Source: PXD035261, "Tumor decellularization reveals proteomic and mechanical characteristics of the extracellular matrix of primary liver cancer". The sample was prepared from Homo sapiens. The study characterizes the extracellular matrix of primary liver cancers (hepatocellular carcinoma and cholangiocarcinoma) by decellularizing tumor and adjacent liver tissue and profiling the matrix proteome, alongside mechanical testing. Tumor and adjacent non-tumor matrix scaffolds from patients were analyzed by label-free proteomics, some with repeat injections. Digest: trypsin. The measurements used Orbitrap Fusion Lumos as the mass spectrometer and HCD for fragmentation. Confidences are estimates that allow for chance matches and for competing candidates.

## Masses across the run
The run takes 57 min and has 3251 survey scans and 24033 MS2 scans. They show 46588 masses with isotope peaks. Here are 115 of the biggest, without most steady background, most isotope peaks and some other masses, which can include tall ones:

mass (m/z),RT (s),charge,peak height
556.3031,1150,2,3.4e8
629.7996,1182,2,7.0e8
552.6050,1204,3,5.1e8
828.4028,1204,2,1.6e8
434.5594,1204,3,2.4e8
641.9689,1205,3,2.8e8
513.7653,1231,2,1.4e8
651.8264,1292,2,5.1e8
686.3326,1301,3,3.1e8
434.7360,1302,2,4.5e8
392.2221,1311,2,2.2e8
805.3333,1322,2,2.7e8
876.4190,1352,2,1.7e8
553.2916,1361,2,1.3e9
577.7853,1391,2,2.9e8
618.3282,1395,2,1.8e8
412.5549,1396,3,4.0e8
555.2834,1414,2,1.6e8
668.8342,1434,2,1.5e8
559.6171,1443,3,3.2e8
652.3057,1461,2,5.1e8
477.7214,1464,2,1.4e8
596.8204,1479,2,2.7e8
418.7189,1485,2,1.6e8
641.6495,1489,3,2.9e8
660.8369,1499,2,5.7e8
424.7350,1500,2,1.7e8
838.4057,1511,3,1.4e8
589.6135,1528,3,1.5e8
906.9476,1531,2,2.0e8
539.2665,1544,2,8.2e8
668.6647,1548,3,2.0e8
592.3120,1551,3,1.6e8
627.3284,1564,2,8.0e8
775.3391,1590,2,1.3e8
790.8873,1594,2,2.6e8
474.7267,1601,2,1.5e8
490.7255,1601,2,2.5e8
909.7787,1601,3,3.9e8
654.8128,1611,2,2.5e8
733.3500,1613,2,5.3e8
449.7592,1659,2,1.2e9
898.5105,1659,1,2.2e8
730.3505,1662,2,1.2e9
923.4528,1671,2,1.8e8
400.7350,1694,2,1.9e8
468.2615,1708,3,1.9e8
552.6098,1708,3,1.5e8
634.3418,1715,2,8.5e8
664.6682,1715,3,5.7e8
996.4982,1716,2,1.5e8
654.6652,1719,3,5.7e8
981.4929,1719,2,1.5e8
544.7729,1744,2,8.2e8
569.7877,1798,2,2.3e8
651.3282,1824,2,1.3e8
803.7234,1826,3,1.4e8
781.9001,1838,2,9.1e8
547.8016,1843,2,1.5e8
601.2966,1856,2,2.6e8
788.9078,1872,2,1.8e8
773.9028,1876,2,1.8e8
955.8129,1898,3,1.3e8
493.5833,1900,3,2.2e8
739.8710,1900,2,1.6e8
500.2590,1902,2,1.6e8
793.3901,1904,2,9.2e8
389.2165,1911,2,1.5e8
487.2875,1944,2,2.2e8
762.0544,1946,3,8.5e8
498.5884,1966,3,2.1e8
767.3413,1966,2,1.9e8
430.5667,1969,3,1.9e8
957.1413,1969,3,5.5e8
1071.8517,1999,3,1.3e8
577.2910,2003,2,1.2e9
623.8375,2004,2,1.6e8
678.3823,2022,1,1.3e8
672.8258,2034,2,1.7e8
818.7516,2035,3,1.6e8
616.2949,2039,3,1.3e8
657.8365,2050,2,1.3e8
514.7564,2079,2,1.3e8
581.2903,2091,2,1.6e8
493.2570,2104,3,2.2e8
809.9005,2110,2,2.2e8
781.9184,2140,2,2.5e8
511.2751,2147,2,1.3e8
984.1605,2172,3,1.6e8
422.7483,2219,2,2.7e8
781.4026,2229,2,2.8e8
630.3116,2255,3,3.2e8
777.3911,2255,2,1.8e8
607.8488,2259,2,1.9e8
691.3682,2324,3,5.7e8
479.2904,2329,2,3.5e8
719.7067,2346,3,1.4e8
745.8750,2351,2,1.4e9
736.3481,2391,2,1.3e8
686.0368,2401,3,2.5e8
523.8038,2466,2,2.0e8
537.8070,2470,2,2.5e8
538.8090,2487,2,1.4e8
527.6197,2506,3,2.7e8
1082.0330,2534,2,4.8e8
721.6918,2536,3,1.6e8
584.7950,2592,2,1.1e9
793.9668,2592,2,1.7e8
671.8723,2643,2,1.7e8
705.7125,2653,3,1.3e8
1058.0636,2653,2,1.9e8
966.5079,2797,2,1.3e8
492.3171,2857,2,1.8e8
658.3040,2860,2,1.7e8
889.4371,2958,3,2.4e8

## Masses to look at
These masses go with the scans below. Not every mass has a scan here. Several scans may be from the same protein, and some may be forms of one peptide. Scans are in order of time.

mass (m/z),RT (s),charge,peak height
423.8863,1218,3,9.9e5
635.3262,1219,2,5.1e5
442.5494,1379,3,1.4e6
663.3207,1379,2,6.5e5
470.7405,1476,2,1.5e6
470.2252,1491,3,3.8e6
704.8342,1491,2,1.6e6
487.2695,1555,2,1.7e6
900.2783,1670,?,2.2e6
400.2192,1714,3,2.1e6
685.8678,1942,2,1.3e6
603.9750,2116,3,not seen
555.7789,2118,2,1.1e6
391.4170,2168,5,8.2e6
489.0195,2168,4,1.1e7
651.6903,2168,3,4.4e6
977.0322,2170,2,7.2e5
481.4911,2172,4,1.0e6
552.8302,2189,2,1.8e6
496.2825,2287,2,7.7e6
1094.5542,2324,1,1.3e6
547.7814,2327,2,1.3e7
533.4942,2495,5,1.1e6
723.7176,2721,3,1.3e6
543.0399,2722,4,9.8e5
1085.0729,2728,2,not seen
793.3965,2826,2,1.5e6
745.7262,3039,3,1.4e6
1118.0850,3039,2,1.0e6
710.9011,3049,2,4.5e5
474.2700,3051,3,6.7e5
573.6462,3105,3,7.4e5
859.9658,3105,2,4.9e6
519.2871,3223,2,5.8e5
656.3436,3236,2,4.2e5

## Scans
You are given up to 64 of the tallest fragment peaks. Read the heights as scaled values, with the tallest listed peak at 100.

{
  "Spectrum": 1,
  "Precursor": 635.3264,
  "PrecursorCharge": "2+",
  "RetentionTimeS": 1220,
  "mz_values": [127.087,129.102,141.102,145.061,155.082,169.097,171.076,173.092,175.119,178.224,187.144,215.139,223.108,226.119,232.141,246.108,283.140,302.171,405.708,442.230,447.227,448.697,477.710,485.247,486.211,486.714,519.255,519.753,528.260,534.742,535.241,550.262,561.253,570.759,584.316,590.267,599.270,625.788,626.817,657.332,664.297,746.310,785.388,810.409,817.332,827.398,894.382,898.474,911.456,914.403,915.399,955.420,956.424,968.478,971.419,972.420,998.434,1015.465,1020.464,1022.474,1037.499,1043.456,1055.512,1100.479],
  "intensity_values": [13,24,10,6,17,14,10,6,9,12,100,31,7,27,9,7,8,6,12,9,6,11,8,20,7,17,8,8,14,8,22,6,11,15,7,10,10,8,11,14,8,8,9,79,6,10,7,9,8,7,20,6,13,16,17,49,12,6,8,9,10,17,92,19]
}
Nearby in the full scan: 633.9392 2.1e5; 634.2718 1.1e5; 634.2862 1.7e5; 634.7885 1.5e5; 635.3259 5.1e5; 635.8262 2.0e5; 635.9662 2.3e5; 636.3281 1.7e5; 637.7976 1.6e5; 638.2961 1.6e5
Sequence: TLSGTPEVHSNK
Estimated confidence: almost certain
Identified fragments: 187.14 a2, 1055.51 y10, 810.41 y7, 215.14 b2, 129.10 y1-18, 485.25 y4, 968.48 y9, 528.26 y10^2+, 405.71 y7^2+, 626.82 precursor-17^2+, 1037.50 y10-18, 442.23 b5-18, 911.46 y8, 519.75 y10-18^2+ isotope, 519.26 y10-18^2+, 246.11 int(SGT), 584.32 y5, 302.17 b3, 447.23 y8-18^2+, 145.06 int(SG), 550.26 int(PEVHS)

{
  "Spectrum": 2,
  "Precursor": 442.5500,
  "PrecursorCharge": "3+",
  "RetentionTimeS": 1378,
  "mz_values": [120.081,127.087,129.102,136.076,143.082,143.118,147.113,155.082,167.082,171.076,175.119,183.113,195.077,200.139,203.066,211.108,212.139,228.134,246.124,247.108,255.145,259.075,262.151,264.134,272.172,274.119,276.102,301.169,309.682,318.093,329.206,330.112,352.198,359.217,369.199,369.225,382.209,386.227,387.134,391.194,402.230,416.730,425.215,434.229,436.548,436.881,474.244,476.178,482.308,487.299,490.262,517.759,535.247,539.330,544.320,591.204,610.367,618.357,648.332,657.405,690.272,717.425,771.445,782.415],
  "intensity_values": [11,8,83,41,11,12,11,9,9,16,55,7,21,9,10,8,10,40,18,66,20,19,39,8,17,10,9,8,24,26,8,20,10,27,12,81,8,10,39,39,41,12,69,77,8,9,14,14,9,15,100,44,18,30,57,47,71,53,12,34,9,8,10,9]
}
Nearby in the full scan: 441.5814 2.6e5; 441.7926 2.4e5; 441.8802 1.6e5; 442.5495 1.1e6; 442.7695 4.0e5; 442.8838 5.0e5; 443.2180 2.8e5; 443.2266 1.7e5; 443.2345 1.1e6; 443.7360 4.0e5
Sequence: QYSDDVKVESR
Estimated confidence: almost certain
Identified fragments: 490.26 y4, 175.12 y1, 618.36 y5, 591.20 b5-18, 517.76 y9^2+, 136.08 immonium Y, 262.15 y2, 391.19 y3, 359.22 y6^2+, 318.09 int(SDD), 309.68 y5^2+, 474.24 y8^2+, 476.18 b4-18, 416.73 y7^2+, 274.12 b2-18, 690.27 b6-18, 436.88 precursor-18^3+ isotope, 264.13 a2, 717.43 y6, 436.55 precursor-18^3+, 301.17 y5-17^2+

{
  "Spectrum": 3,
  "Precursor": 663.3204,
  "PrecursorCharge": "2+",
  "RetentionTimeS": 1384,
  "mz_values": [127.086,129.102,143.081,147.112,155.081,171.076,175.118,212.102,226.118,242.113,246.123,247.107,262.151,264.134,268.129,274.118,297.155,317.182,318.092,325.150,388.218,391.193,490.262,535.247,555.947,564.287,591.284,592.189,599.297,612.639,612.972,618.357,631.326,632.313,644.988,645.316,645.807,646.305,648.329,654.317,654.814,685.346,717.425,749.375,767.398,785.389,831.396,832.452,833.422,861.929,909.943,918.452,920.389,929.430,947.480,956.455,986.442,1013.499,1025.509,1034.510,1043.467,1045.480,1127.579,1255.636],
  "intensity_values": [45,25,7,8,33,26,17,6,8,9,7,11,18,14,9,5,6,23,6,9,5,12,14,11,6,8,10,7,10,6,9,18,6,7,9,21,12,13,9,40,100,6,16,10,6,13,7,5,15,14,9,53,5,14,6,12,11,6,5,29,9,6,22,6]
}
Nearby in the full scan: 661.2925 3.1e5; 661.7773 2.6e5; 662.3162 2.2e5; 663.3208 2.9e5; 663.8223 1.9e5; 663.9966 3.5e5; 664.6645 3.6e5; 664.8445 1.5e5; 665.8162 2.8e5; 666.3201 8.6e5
Same neutral mass as scan 2, at another charge and at about the same time. Recurring here: scan 2's y1, y2, y3, y4, y5 and y6.
Sequence: QYSDDVKVESR
Estimated confidence: almost certain
Identified fragments: 654.32 precursor-18^2+, 1034.51 y9, 262.15 y2, 618.36 y5, 175.12 y1, 717.43 y6, 264.13 a2, 490.26 y4, 391.19 y3, 592.19 b5-17, 318.09 int(SDD), 947.48 y8, 832.45 y7, 274.12 b2-18

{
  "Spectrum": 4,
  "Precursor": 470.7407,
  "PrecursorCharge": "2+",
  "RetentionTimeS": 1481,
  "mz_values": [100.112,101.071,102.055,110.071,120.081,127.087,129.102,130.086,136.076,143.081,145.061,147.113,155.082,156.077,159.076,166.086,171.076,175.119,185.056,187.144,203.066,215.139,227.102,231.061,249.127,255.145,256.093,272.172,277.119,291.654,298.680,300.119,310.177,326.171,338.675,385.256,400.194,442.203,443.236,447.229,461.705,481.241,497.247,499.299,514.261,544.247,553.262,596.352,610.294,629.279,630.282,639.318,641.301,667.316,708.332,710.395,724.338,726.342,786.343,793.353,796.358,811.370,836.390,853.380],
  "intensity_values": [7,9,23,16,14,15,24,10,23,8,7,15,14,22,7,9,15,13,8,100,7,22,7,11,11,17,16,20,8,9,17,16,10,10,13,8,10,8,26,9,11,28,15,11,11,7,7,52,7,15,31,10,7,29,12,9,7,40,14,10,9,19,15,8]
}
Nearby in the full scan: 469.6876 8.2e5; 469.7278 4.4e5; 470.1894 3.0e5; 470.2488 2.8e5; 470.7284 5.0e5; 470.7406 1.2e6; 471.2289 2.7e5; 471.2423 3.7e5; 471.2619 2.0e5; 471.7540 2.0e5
Against scan 1, this peptide measures about 329.17 Da lighter. Shared peaks include scan 1's b2. Moved by the same mass: that scan's y4 to 156.08 (y1 here), y5 to 255.15 (y2 here), y7 to 481.24 (y4 here), y10 to 726.34 (y7 here).
Sequence: TLSGTPEVH
Estimated confidence: almost certain
Identified fragments: 187.14 a2, 726.34 y7, 481.24 y4, 102.06 immonium E, 215.14 b2, 156.08 y1, 255.15 y2, 110.07 immonium H, 708.33 y7-18, 326.17 int(PEV)

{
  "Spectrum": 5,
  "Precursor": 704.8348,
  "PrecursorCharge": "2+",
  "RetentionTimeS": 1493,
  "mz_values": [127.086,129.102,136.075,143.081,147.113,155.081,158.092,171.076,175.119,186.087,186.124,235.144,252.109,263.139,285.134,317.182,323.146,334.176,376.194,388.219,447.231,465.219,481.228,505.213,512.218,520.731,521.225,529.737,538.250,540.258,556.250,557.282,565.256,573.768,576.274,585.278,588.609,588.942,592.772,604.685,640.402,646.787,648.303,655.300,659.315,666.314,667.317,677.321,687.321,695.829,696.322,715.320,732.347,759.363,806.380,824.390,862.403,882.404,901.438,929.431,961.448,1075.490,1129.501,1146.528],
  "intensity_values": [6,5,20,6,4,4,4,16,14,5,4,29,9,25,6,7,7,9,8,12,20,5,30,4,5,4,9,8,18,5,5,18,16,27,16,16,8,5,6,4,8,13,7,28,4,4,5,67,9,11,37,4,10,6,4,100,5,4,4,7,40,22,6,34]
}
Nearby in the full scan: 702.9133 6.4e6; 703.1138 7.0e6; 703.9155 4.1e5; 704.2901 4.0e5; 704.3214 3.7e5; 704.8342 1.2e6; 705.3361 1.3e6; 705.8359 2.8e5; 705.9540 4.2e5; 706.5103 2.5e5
Sequence: VYANHFTEAGGSR
Estimated confidence: almost certain
Identified fragments: 824.39 y8, 677.32 y7, 961.45 y9, 696.32 precursor-17^2+, 1146.53 y11, 481.23 y9^2+, 235.14 a2, 655.30 y12^2+, 573.77 y11^2+, 263.14 b2, 1075.49 y10, 136.08 immonium Y, 447.23 y5, 538.25 y10^2+, 557.28 a5, 576.27 y6, 585.28 b5, 565.26 b11-18^2+, 175.12 y1, 646.79 y12-17^2+, 695.83 precursor-18^2+, 732.35 b6, 334.18 b3, 252.11 int(NH), 376.19 y4, 529.74 y10-17^2+, 323.15 int(ANH), 1129.50 b11-18, 285.13 int(HF), 186.09 int(AN), 806.38 y8-18, 158.09 y1-17, 715.32 b6-17, 659.32 y7-18

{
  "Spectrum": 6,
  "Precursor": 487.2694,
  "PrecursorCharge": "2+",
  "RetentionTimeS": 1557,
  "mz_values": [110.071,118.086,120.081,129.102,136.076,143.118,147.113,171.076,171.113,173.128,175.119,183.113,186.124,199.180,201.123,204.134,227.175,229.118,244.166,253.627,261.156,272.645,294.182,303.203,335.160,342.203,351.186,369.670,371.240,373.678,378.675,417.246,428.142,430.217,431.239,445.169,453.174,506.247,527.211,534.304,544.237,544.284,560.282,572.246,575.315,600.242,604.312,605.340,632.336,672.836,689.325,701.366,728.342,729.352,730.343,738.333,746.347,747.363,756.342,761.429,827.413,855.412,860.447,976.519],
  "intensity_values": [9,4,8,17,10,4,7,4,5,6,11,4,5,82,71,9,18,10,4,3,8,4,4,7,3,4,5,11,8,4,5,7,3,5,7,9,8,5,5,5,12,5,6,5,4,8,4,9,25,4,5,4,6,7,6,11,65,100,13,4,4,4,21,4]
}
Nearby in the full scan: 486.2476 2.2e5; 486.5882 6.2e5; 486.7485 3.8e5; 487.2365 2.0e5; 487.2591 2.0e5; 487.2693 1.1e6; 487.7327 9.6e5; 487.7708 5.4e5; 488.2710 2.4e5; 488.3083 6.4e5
Sequence: LLDGSANVGK
Estimated confidence: almost certain
Identified fragments: 747.36 y8, 199.18 a2, 201.12 int(LD-28), 632.34 y7, 860.45 y9, 227.18 b2, 129.10 y1-18, 229.12 int(LD), 204.13 y2, 729.35 y8-18, 147.11 y1, 417.25 y4, 303.20 y3, 730.34 y8-17, 186.12 y2-18, 575.32 y6, 342.20 b3

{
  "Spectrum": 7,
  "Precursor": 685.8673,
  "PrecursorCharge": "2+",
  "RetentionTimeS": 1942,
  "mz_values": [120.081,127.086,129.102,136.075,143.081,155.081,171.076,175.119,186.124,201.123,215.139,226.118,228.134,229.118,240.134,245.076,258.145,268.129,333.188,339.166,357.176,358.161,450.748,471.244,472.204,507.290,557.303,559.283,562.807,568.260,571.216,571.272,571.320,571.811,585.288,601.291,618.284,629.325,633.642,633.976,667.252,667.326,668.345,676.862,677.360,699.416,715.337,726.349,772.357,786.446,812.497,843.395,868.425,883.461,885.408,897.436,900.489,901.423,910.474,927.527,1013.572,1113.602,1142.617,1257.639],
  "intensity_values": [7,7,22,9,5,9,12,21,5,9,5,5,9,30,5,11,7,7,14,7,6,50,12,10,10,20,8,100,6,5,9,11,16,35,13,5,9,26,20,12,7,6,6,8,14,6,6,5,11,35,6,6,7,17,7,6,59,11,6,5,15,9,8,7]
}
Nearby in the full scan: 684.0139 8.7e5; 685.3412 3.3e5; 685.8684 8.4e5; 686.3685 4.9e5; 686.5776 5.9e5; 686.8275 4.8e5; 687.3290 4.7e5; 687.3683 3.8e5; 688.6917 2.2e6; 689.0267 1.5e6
Sequence: IDELNVKPEGTR
Estimated confidence: almost certain
Identified fragments: 559.28 y5, 900.49 y8, 358.16 b3, 571.81 y10^2+, 786.45 y7, 229.12 b2, 629.33 y11^2+, 175.12 y1, 507.29 y9^2+, 883.46 y8-17, 1013.57 y9, 333.19 y3, 677.36 precursor-17^2+, 585.29 b5, 450.75 y8^2+, 245.08 int(DE), 472.20 int(DELN), 471.24 b4, 228.13 int(LN), 201.12 a2, 1142.62 y10, 676.86 precursor-18^2+, 1257.64 y11, 339.17 int(ELN-18), 562.81 y10-18^2+, 357.18 int(ELN), 667.33 b6-17, 568.26 b5-17

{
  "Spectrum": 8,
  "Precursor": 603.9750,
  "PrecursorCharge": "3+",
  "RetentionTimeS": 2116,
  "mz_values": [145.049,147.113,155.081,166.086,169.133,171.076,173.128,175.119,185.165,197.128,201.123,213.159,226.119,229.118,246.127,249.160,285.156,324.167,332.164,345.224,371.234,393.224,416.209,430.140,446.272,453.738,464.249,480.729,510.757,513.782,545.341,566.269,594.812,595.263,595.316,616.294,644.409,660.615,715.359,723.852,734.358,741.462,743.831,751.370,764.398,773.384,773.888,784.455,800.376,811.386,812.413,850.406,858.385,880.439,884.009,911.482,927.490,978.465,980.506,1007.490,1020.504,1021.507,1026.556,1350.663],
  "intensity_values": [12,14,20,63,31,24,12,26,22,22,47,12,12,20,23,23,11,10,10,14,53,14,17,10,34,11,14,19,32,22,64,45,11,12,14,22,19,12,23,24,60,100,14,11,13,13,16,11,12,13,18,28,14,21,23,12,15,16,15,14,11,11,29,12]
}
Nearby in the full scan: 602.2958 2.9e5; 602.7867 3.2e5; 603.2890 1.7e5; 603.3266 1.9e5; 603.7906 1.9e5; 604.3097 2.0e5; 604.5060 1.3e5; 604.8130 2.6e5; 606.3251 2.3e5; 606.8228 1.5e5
Sequence: SVHNGAPAPVSGEKDVVF
Estimated confidence: almost certain
Identified fragments: 166.09 y1, 734.36 b8, 566.27 b6, 723.85 b15^2+, 880.44 y8, 812.41 y16^2+, 416.21 b9^2+, 773.89 b16^2+ isotope, 773.38 b16^2+, 226.12 int(GAP), 324.17 b3, 332.16 b7^2+

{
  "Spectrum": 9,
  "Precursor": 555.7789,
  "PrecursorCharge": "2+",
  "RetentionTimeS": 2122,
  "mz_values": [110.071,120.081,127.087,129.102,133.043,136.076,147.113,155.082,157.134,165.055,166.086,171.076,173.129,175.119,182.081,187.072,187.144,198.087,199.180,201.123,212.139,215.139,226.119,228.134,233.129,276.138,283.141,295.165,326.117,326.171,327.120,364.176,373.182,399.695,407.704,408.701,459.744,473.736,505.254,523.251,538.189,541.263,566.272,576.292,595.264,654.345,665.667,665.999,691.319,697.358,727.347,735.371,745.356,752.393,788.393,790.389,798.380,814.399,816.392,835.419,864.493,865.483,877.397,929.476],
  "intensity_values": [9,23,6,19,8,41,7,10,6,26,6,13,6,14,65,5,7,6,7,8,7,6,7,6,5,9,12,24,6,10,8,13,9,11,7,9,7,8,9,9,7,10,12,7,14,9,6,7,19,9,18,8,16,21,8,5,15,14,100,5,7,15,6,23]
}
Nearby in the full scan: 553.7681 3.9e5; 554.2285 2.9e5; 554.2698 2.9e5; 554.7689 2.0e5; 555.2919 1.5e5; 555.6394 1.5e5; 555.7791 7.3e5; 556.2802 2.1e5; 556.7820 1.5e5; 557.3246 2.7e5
Sequence: M(+15.99)KPLDGSALY
Estimated confidence: about even
Identified fragments: 816.39 b8, 182.08 y1, 136.08 immonium Y, 295.17 y2, 929.48 b9, 752.39 b8-64, 727.35 b7-18, 745.36 b7, 798.38 b8-18, 865.48 b9-64, 364.18 b7-18^2+, 399.70 b8-18^2+, 326.17 int(PLD), 541.26 int(PLDGSA), 408.70 b8^2+, 276.14 b2, 373.18 b7^2+, 788.39 a8, 212.14 b2-64, 835.42 y8

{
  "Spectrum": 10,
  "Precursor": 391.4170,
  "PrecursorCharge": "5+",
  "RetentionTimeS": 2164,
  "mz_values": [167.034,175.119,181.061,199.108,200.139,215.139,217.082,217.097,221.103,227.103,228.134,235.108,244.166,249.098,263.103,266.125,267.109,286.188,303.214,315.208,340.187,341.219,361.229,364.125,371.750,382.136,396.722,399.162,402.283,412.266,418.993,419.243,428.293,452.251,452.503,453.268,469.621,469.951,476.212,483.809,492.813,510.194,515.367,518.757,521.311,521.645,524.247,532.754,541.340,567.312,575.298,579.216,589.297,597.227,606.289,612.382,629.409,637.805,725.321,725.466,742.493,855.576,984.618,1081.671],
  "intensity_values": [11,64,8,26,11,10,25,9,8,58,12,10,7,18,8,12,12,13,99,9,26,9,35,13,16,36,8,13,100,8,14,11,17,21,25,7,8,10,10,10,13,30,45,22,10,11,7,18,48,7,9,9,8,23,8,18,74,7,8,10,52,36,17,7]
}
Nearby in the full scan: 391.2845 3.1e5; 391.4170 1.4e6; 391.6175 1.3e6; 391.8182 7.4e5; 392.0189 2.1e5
Sequence: FDEHQSKPEILNLVKR
Estimated confidence: almost certain
Identified fragments: 402.28 y3, 303.21 y2, 629.41 y5, 175.12 y1, 227.10 int(PE), 742.49 y6, 541.34 y9^2+, 515.37 y4, 855.58 y7, 382.14 int(DEH), 361.23 y9^3+, 510.19 int(DEHQ), 340.19 int(PEI), 199.11 int(PE-28), 249.10 int(EH-18), 612.38 y5-17, 428.29 y7^2+, 984.62 y8, 371.75 y6^2+, 364.13 int(DEH-18), 286.19 y2-17, 492.81 y8^2+, 266.13 int(HQ), 228.13 int(LN), 267.11 int(EH), 200.14 int(LN-28), 521.65 y13^3+ isotope, 725.47 y6-17, 521.31 y13^3+, 483.81 y8-18^2+, 235.11 a2, 341.22 int(ILN), 315.21 y5^2+, 263.10 b2, 606.29 b10^2+, 567.31 int(PEILN), 1081.67 y9, 453.27 int(PEIL)

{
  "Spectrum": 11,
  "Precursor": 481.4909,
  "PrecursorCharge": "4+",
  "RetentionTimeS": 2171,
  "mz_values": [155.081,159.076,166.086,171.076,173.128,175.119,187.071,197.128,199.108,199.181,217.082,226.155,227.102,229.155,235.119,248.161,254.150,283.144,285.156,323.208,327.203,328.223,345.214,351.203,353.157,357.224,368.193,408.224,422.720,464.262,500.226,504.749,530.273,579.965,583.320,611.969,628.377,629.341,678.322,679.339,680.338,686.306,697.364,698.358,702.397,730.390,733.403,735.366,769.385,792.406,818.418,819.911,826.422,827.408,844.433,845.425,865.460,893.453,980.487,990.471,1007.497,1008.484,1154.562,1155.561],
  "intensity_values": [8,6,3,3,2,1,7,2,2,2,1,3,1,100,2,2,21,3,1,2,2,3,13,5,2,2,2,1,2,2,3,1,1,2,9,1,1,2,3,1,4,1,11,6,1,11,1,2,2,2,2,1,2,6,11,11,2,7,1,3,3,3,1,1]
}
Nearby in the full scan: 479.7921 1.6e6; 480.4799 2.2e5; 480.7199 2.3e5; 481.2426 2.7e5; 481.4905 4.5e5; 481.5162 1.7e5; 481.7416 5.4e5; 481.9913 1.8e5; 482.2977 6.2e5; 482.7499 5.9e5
Sequence: ADTVRPEFYFNTHPTK
Estimated confidence: almost certain
Identified fragments: 345.21 y3, 844.43 y7, 697.36 y6, 583.32 y5, 187.07 b2, 159.08 a2, 827.41 y7-17, 680.34 y6-17, 990.47 y8-17, 1007.50 y8, 500.23 int(FNTH), 464.26 y4-18, 422.72 y7^2+, 248.16 y2, 818.42 y13^2+, 353.16 int(NTH), 826.42 y7-18, 327.20 y3-18, 357.22 int(TVR), 769.39 b7, 1155.56 y9 isotope, 530.27 int(RPEF), 1154.56 y9

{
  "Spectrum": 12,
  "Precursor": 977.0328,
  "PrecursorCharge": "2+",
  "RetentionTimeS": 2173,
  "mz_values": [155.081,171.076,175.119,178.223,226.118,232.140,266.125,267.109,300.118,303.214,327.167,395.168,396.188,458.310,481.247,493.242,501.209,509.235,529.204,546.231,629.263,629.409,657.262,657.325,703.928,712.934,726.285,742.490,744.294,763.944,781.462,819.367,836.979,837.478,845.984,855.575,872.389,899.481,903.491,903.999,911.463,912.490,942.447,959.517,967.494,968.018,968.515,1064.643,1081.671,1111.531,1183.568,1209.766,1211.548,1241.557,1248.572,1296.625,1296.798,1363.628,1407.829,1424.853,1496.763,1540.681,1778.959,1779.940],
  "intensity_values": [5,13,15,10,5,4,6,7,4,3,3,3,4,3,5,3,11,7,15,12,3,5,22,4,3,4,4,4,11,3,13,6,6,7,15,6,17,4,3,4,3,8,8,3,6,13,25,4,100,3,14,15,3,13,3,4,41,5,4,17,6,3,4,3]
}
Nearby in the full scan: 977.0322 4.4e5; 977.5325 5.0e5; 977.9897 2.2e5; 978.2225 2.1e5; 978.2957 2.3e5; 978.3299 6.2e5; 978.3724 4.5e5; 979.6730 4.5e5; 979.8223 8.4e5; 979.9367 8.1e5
Same neutral mass as scan 10, in a different charge state and at about the same time. The peaks in common include that scan's y1, y2, y5, y6, y7 and y9.
Sequence: FDEHQSKPEILNLVKR
Estimated confidence: almost certain
Identified fragments: 1081.67 y9, 1296.80 y11, 968.52 precursor-17^2+, 657.26 b5, 872.39 b7, 1424.85 y12, 1209.77 y10, 845.98 y14^2+, 175.12 y1, 529.20 b4, 968.02 precursor-18^2+, 781.46 y13^2+, 744.29 b6, 501.21 a4, 267.11 int(EH), 837.48 y14-18^2+ isotope, 855.58 y7, 836.98 y14-18^2+, 266.13 int(HQ), 629.41 y5, 904.00 y15^2+ isotope, 726.29 b6-18, 712.93 y12^2+, 742.49 y6, 1064.64 y9-17, 1407.83 y12-17, 395.17 int(EHQ), 703.93 y12-18^2+, 903.49 y15^2+, 629.26 a5, 303.21 y2

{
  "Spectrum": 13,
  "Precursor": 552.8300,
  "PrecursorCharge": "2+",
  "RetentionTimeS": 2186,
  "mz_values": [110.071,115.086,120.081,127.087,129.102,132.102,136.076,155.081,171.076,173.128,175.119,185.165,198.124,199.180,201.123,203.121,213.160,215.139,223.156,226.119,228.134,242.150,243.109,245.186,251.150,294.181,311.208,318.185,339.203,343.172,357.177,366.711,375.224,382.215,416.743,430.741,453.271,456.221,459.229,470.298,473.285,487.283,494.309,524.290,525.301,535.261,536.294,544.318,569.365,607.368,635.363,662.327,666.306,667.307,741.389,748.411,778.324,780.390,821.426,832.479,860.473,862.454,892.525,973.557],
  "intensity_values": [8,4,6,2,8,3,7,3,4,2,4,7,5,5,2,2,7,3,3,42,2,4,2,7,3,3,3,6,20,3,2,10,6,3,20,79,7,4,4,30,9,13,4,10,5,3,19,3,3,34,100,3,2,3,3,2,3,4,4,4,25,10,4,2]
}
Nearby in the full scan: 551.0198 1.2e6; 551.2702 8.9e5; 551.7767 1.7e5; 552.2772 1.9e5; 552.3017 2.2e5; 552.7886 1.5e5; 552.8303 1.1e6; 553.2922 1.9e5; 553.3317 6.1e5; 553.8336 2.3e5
Sequence: IREHVPQLL
Estimated confidence: almost certain
Identified fragments: 635.36 b5, 430.74 b7^2+, 226.12 int(PQ), 607.37 a5, 470.30 y4, 860.47 b7, 339.20 int(PQL), 536.29 b4, 487.28 b8^2+, 366.71 b6^2+, 110.07 immonium H, 453.27 y4-17, 245.19 y2, 318.19 b5^2+, 198.12 int(PQ-28), 832.48 a7, 242.15 int(QL), 132.10 y1, 544.32 precursor-17^2+, 569.37 y5, 973.56 b8

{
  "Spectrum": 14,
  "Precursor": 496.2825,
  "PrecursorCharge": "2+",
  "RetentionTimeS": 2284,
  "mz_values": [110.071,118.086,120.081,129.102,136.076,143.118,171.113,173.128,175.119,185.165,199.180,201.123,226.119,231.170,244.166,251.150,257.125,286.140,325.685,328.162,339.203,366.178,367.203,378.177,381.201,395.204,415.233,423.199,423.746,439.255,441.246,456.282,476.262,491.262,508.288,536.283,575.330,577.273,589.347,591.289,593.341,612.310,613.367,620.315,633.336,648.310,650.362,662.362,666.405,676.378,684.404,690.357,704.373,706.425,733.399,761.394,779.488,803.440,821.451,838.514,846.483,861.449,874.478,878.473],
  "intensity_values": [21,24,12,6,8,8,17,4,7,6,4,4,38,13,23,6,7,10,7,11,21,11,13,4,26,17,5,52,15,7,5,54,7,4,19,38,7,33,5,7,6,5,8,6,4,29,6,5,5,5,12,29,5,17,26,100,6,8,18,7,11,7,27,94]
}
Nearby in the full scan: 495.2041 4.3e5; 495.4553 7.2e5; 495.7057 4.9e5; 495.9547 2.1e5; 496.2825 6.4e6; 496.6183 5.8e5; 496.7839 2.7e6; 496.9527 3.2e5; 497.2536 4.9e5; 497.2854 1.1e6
Sequence: IGDLHPQIV
Estimated confidence: almost certain
Identified fragments: 761.39 b7, 878.47 y8, 456.28 y4, 423.20 int(GDLH), 226.12 int(PQ), 536.28 b5, 874.48 b8, 381.20 b7^2+, 733.40 a7, 118.09 y1, 110.07 immonium H, 339.20 int(PQI), 508.29 a5, 821.45 y7, 706.43 y6, 171.11 b2, 231.17 y2, 846.48 a8, 366.18 int(DLH), 286.14 b3, 803.44 y7-18, 143.12 a2, 439.26 y4-17, 861.45 y8-17, 476.26 int(LHPQ), 251.15 int(LH), 593.34 y5, 633.34 b6

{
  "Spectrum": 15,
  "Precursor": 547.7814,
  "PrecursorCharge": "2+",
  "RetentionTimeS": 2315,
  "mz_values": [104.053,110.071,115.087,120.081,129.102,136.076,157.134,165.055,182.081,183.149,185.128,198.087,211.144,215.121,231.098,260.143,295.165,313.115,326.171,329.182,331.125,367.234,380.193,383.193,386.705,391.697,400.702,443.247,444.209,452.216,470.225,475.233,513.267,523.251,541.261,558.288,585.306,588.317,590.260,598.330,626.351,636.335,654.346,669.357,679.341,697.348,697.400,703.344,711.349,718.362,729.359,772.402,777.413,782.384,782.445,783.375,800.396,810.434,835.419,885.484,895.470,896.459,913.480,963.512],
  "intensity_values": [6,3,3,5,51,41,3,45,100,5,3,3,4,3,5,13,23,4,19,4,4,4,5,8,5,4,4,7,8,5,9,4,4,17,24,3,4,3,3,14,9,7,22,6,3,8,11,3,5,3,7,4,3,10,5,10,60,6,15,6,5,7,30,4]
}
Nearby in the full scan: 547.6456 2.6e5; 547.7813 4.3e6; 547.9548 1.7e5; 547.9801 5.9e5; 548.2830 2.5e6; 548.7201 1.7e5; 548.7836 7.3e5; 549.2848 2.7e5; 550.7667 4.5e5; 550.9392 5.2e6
Sequence: MKPLDGSALY
Estimated confidence: almost certain
Identified fragments: 182.08 y1, 800.40 b8, 136.08 immonium Y, 913.48 b9, 541.26 int(PLDGSA), 295.17 y2, 326.17 int(PLD), 835.42 y8, 260.14 b2, 783.38 b8-17, 782.38 b8-18, 470.23 int(PLDGS), 383.19 int(PLDG), 729.36 b7, 896.46 b9-17, 885.48 a9, 104.05 immonium M, 895.47 b9-18, 711.35 b7-18, 183.15 int(PL-28), 585.31 b5, 772.40 a8, 963.51 y9, 331.13 int(DGSA), 329.18 int(GSAL), 211.14 int(PL), 391.70 b8-18^2+, 400.70 b8^2+, 185.13 int(AL), 157.13 int(AL-28)

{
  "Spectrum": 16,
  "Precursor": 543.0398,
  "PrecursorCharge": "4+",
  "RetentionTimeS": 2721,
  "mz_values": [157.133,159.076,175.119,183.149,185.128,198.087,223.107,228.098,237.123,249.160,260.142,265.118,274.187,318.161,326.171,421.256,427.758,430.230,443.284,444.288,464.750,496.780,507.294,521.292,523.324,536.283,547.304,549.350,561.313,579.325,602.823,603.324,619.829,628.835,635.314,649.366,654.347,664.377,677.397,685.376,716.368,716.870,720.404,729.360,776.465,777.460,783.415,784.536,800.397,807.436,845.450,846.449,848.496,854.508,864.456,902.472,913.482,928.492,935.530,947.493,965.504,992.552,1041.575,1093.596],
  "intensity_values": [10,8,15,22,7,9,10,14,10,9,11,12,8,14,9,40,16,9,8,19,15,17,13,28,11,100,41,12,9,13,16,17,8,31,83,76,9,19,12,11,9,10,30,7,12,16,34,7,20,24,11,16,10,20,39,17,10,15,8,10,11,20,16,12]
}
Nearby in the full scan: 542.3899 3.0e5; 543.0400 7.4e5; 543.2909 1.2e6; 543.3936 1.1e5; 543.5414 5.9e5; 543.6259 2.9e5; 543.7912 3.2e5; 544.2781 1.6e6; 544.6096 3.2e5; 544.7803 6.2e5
Sequence: KMKPLDGSALYTGSALDFVR
Estimated confidence: almost certain
Identified fragments: 536.28 y4, 649.37 y5, 421.26 y3, 864.46 y8, 720.40 y6, 521.29 b10^2+, 807.44 y7, 603.32 b11^2+ isotope, 846.45 y8-18, 1041.58 b10, 602.82 b11^2+, 928.49 b9, 464.75 b9^2+, 175.12 y1, 265.12 int(YT), 965.50 y9, 260.14 b2, 157.13 int(AL-28), 716.87 b14-18^2+ isotope, 237.12 int(YT-28), 947.49 y9-18, 716.37 b14-18^2+, 326.17 int(PLD), 159.08 int(SA), 274.19 y2, 185.13 int(AL)

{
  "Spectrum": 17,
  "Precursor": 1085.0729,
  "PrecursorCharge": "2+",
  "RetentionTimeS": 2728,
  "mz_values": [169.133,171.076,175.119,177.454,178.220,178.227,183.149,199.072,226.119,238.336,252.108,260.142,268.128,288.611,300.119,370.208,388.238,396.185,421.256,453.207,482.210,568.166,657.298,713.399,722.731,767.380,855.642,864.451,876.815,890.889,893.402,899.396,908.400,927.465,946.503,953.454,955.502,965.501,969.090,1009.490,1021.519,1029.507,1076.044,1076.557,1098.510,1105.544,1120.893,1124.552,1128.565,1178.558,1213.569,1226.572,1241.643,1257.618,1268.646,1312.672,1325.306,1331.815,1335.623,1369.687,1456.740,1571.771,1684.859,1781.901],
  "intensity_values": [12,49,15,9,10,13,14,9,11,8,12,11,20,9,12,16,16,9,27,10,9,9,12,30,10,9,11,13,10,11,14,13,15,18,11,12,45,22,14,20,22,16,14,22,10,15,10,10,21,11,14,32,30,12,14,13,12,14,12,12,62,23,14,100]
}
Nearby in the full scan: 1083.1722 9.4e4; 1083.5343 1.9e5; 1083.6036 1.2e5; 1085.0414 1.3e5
Same neutral mass as scan 16, at another charge and at about the same time. Recurring here: that scan's b2, y1, y3, y8 and y9.
Sequence: KMKPLDGSALYTGSALDFVR
Estimated confidence: almost certain
Identified fragments: 1781.90 y17, 1456.74 y14, 955.50 y18^2+, 713.40 b6, 1241.64 y11, 421.26 y3, 1571.77 y15, 965.50 y9, 1076.56 precursor-17^2+, 1128.57 y10, 388.24 b3, 175.12 y1, 1684.86 y16, 1312.67 y12, 864.45 y8, 260.14 b2, 946.50 y18-18^2+

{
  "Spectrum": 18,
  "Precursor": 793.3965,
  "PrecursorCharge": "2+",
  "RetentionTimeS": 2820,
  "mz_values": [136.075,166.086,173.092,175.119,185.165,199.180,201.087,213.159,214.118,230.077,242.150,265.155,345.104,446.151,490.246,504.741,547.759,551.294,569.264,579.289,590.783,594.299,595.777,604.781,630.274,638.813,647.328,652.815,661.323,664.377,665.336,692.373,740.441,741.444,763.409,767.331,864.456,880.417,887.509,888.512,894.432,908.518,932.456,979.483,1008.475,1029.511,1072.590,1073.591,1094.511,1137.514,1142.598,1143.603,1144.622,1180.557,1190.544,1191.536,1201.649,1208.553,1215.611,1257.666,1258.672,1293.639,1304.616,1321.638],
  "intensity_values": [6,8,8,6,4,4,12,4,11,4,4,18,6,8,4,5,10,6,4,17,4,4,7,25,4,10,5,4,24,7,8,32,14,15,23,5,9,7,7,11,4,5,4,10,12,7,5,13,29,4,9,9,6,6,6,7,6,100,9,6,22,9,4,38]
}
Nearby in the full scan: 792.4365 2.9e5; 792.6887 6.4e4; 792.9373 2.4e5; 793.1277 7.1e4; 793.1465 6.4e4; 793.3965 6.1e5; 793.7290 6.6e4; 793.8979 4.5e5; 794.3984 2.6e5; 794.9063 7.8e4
Sequence: AELQHIATDDNLVF
Estimated confidence: almost certain
Identified fragments: 1208.55 b11, 1321.64 b12, 692.37 b6, 1094.51 b10, 604.78 b11^2+, 661.32 b12^2+, 763.41 b7, 265.16 y2, 579.29 b5, 201.09 b2, 979.48 b9, 547.76 b10^2+, 1293.64 a12, 864.46 b8, 446.15 int(TDDN), 166.09 y1, 173.09 a2, 664.38 a6, 1191.54 b11-17, 595.78 b11-18^2+, 551.29 a5, 1190.54 b11-18, 345.10 int(DDN), 1180.56 a11, 185.17 int(LV-28), 230.08 int(DN), 242.15 int(LQ), 213.16 int(LV), 1304.62 b12-17, 490.25 b9^2+, 652.82 b12-17^2+

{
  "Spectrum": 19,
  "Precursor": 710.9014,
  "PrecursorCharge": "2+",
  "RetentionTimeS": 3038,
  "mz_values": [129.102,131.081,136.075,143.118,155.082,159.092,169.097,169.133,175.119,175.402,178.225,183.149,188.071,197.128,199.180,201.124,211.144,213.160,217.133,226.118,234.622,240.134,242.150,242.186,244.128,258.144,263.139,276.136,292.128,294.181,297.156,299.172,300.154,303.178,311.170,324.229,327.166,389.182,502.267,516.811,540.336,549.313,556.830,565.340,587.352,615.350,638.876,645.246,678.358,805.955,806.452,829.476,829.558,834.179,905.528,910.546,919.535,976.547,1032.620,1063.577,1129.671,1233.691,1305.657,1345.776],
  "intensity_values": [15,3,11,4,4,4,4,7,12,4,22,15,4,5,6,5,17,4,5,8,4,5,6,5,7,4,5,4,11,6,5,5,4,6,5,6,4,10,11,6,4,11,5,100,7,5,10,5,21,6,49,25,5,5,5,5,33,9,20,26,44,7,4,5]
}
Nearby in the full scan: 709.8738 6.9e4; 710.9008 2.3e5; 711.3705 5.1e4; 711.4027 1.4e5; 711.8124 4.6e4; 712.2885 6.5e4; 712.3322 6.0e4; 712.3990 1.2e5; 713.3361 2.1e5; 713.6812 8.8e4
Sequence: SGFPLLKEFVQR
Estimated confidence: almost certain
Identified fragments: 565.34 y9^2+, 806.45 y6, 1129.67 y9, 919.54 y7, 678.36 y5, 1032.62 y8, 211.14 int(PL), 183.15 int(PL-28), 175.12 y1, 292.13 b3, 549.31 y4, 502.27 b5, 389.18 b4, 638.88 y10^2+, 587.35 a6, 516.81 y8^2+, 303.18 y2, 324.23 int(PLL), 240.13 int(KE-18), 242.19 int(LK), 556.83 y9-17^2+, 615.35 b6, 258.14 int(KE)

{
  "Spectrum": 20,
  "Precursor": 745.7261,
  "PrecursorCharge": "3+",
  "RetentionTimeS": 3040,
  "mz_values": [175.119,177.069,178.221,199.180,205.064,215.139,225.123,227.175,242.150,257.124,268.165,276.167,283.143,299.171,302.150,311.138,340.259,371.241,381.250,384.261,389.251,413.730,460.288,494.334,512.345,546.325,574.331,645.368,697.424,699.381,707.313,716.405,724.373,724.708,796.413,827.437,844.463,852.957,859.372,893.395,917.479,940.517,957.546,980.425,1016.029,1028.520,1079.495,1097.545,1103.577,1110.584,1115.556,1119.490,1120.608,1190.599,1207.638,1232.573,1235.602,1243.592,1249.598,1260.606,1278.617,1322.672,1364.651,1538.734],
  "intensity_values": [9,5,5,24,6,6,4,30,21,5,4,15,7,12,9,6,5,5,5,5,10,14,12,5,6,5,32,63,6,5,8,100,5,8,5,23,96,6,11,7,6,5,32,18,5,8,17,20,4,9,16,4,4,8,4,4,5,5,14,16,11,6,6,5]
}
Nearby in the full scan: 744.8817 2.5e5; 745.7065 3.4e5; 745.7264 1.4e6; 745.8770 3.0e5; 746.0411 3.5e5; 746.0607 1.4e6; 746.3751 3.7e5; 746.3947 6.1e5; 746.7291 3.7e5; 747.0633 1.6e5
Sequence: LLLTAGQSEDSYLQAANALTR
Estimated confidence: almost certain
Identified fragments: 716.41 y7, 844.46 y8, 645.37 y6, 957.55 y9, 574.33 y5, 227.18 b2, 199.18 a2, 827.44 y8-17, 242.15 int(LQ), 1097.55 b11-18, 1260.61 b12-18, 1115.56 b11, 276.17 y2, 413.73 y8-18^2+, 299.17 int(NAL), 460.29 y4, 1278.62 b12, 389.25 y3, 175.12 y1, 1028.52 b10, 215.14 int(LT), 697.42 b7, 1322.67 y12, 512.35 b5, 340.26 b3, 257.12 int(AGQ), 494.33 b5-18, 940.52 y9-17, 699.38 y7-17, 371.24 y3-18, 1538.73 y14, 1103.58 y10-17, 1207.64 y11, 1120.61 y10

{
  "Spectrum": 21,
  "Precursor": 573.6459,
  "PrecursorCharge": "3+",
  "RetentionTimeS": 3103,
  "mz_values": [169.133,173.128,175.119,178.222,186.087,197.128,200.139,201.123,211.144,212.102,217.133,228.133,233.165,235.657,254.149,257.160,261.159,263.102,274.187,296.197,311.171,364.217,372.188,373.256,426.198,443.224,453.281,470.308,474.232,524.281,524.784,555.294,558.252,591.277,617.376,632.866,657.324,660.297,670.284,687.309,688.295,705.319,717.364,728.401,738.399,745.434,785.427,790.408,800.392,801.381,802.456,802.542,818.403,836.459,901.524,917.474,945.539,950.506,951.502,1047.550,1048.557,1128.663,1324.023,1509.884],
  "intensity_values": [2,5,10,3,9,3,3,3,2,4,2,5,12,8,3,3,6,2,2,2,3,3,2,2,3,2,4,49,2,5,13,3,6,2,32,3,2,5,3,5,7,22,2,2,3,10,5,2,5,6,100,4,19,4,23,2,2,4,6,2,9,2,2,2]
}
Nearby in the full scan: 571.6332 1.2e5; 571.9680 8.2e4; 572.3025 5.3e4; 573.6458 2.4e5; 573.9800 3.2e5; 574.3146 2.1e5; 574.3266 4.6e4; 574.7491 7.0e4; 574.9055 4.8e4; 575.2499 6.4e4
Sequence: LFDGSANLVGQFPVVR
Estimated confidence: almost certain
Identified fragments: 802.46 y7, 470.31 y4, 617.38 y5, 901.52 y8, 705.32 b7, 818.40 b8, 233.17 a2, 175.12 y1, 745.43 y6, 186.09 int(AN), 235.66 y4^2+, 688.30 b7-17, 261.16 b2, 801.38 b8-17, 785.43 y7-17, 687.31 b7-18, 228.13 int(NL), 800.39 b8-18, 453.28 y4-17, 200.14 int(NL-28), 257.16 y2-17, 197.13 int(PV), 373.26 y3, 591.28 b6, 263.10 int(FD), 790.41 a8, 917.47 b9, 728.40 y6-17, 274.19 y2, 296.20 int(PVV), 169.13 int(PV-28)

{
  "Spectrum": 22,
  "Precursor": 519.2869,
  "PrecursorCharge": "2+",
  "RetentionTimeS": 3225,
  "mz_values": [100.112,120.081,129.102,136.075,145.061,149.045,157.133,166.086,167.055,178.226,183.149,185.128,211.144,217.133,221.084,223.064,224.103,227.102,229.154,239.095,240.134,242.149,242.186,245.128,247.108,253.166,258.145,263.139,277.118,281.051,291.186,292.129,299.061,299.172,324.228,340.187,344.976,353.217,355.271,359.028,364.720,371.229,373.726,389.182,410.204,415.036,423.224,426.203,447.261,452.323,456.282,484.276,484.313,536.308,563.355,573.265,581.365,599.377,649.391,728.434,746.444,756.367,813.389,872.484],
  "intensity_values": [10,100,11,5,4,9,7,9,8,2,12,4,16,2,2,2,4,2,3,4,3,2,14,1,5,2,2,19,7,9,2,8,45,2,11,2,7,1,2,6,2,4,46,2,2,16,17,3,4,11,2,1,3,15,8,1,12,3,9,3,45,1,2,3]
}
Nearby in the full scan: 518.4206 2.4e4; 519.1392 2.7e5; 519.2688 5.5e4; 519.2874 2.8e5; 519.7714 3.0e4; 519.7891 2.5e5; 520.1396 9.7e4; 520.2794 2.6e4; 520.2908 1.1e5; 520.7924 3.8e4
Relative to scan 19, this peptide measures about 383.23 Da lighter. Shared peaks include that scan's b3 and b4. Shifted by that mass: scan 19's y4 to 166.09 (y1 here), y6 to 423.22 (y3 here), y7 to 536.31 (y4 here), y8 to 649.39 (y5 here), y9 to 746.44 (y6 here).
Sequence: SGFPLLKEF
Estimated confidence: almost certain
Identified fragments: 120.08 immonium F, 373.73 y6^2+, 746.44 y6, 423.22 y3, 211.14 int(PL), 536.31 y4, 242.19 int(LK), 581.37 int(PLLKE), 183.15 int(PL-28), 452.32 int(PLLK), 324.23 int(PLL), 649.39 y5, 166.09 y1, 292.13 b3, 277.12 y2-18, 145.06 b2, 371.23 int(LKE), 447.26 y7^2+, 872.48 b8, 484.31 int(LLKE), 728.43 y6-18, 240.13 int(KE-18), 217.13 int(FP-28), 258.15 int(KE), 389.18 b4, 364.72 y6-18^2+, 355.27 int(LLK), 353.22 int(LKE-18), 245.13 int(FP)

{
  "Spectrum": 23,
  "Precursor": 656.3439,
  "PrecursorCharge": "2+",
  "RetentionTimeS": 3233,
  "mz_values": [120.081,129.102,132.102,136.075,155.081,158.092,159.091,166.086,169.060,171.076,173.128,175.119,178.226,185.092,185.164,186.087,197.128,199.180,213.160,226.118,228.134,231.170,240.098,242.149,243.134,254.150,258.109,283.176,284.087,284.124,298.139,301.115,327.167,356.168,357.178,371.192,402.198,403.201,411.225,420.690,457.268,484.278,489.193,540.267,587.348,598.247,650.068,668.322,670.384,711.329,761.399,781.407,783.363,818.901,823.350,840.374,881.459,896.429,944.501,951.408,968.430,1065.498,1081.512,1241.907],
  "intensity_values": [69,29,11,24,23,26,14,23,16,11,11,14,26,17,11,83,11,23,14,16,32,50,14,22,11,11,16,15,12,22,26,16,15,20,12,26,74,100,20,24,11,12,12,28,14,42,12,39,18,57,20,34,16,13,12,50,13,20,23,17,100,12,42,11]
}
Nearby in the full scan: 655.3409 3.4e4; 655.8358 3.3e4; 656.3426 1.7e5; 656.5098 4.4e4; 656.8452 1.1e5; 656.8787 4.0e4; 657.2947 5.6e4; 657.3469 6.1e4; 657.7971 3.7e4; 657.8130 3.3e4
Sequence: NADPAELEQIVL
Estimated confidence: almost certain
Identified fragments: 968.43 b9, 186.09 b2, 711.33 b7, 231.17 y2, 840.37 b8, 598.25 b6, 1081.51 b10, 668.32 int(PAELEQ), 540.27 int(PAELE), 298.14 int(PAE), 158.09 a2, 371.19 int(LEQ), 284.12 int(ADP), 411.23 int(PAEL), 951.41 b9-17, 169.06 b2-17, 301.12 b3, 213.16 y2-18, 284.09 b3-17, 823.35 b8-17, 484.28 int(LEQI), 132.10 y1

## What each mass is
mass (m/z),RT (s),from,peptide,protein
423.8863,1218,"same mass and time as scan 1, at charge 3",TLSGTPEVHSNK,COL6A3
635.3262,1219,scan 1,TLSGTPEVHSNK,COL6A3
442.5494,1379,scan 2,QYSDDVKVESR,COL6A3
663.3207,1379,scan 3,QYSDDVKVESR,COL6A3
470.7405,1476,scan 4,TLSGTPEVH,COL6A3
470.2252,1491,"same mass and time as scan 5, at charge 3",VYANHFTEAGGSR,COL6A3
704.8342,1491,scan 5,VYANHFTEAGGSR,COL6A3
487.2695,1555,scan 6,LLDGSANVGK,COL6A3
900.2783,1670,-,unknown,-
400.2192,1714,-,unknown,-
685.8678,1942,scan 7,IDELNVKPEGTR,COL6A3
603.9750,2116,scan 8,SVHNGAPAPVSGEKDVVF,COL6A3
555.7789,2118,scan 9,M(+15.99)KPLDGSALY (uncertain),"COL6A3, if the peptide is right"
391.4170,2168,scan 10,FDEHQSKPEILNLVKR,COL6A3
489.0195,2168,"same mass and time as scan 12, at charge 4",FDEHQSKPEILNLVKR,COL6A3
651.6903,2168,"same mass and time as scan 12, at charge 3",FDEHQSKPEILNLVKR,COL6A3
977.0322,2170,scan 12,FDEHQSKPEILNLVKR,COL6A3
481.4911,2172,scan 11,ADTVRPEFYFNTHPTK,COL6A3
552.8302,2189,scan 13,IREHVPQLL,COL6A3
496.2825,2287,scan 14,IGDLHPQIV,COL6A3
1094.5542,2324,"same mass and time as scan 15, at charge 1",MKPLDGSALY,COL6A3
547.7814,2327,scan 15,MKPLDGSALY,COL6A3
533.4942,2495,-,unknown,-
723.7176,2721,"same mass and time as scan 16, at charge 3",KMKPLDGSALYTGSALDFVR,COL6A3
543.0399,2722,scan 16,KMKPLDGSALYTGSALDFVR,COL6A3
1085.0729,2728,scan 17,KMKPLDGSALYTGSALDFVR,COL6A3
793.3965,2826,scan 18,AELQHIATDDNLVF,COL6A3
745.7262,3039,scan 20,LLLTAGQSEDSYLQAANALTR,COL6A3
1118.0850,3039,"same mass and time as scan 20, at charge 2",LLLTAGQSEDSYLQAANALTR,COL6A3
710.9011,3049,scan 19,SGFPLLKEFVQR,COL6A3
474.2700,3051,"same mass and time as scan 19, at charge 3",SGFPLLKEFVQR,COL6A3
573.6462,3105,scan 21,LFDGSANLVGQFPVVR,COL6A3
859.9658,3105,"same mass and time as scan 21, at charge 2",LFDGSANLVGQFPVVR,COL6A3
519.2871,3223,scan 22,SGFPLLKEF,COL6A3
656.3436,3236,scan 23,NADPAELEQIVL,COL6A3

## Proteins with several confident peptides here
- Scans 1, 2, 3, 4, 5, 6, 7, 8, 10, 11, 12, 13, 14, 15, 16, 17, 18, 19, 20, 21, 22 and 23: 19 peptides of Collagen alpha-3(VI) chain (COL6A3, P12111). These scans cover residues 387-400, 490-505, 514-533, 626-637, 643-652, 726-768, 841-856, 863-874, 879-905, 977-988, 1002-1010, 1015-1032 and 1042-1053 of its 3177 residues. Scan 9 may belong here too.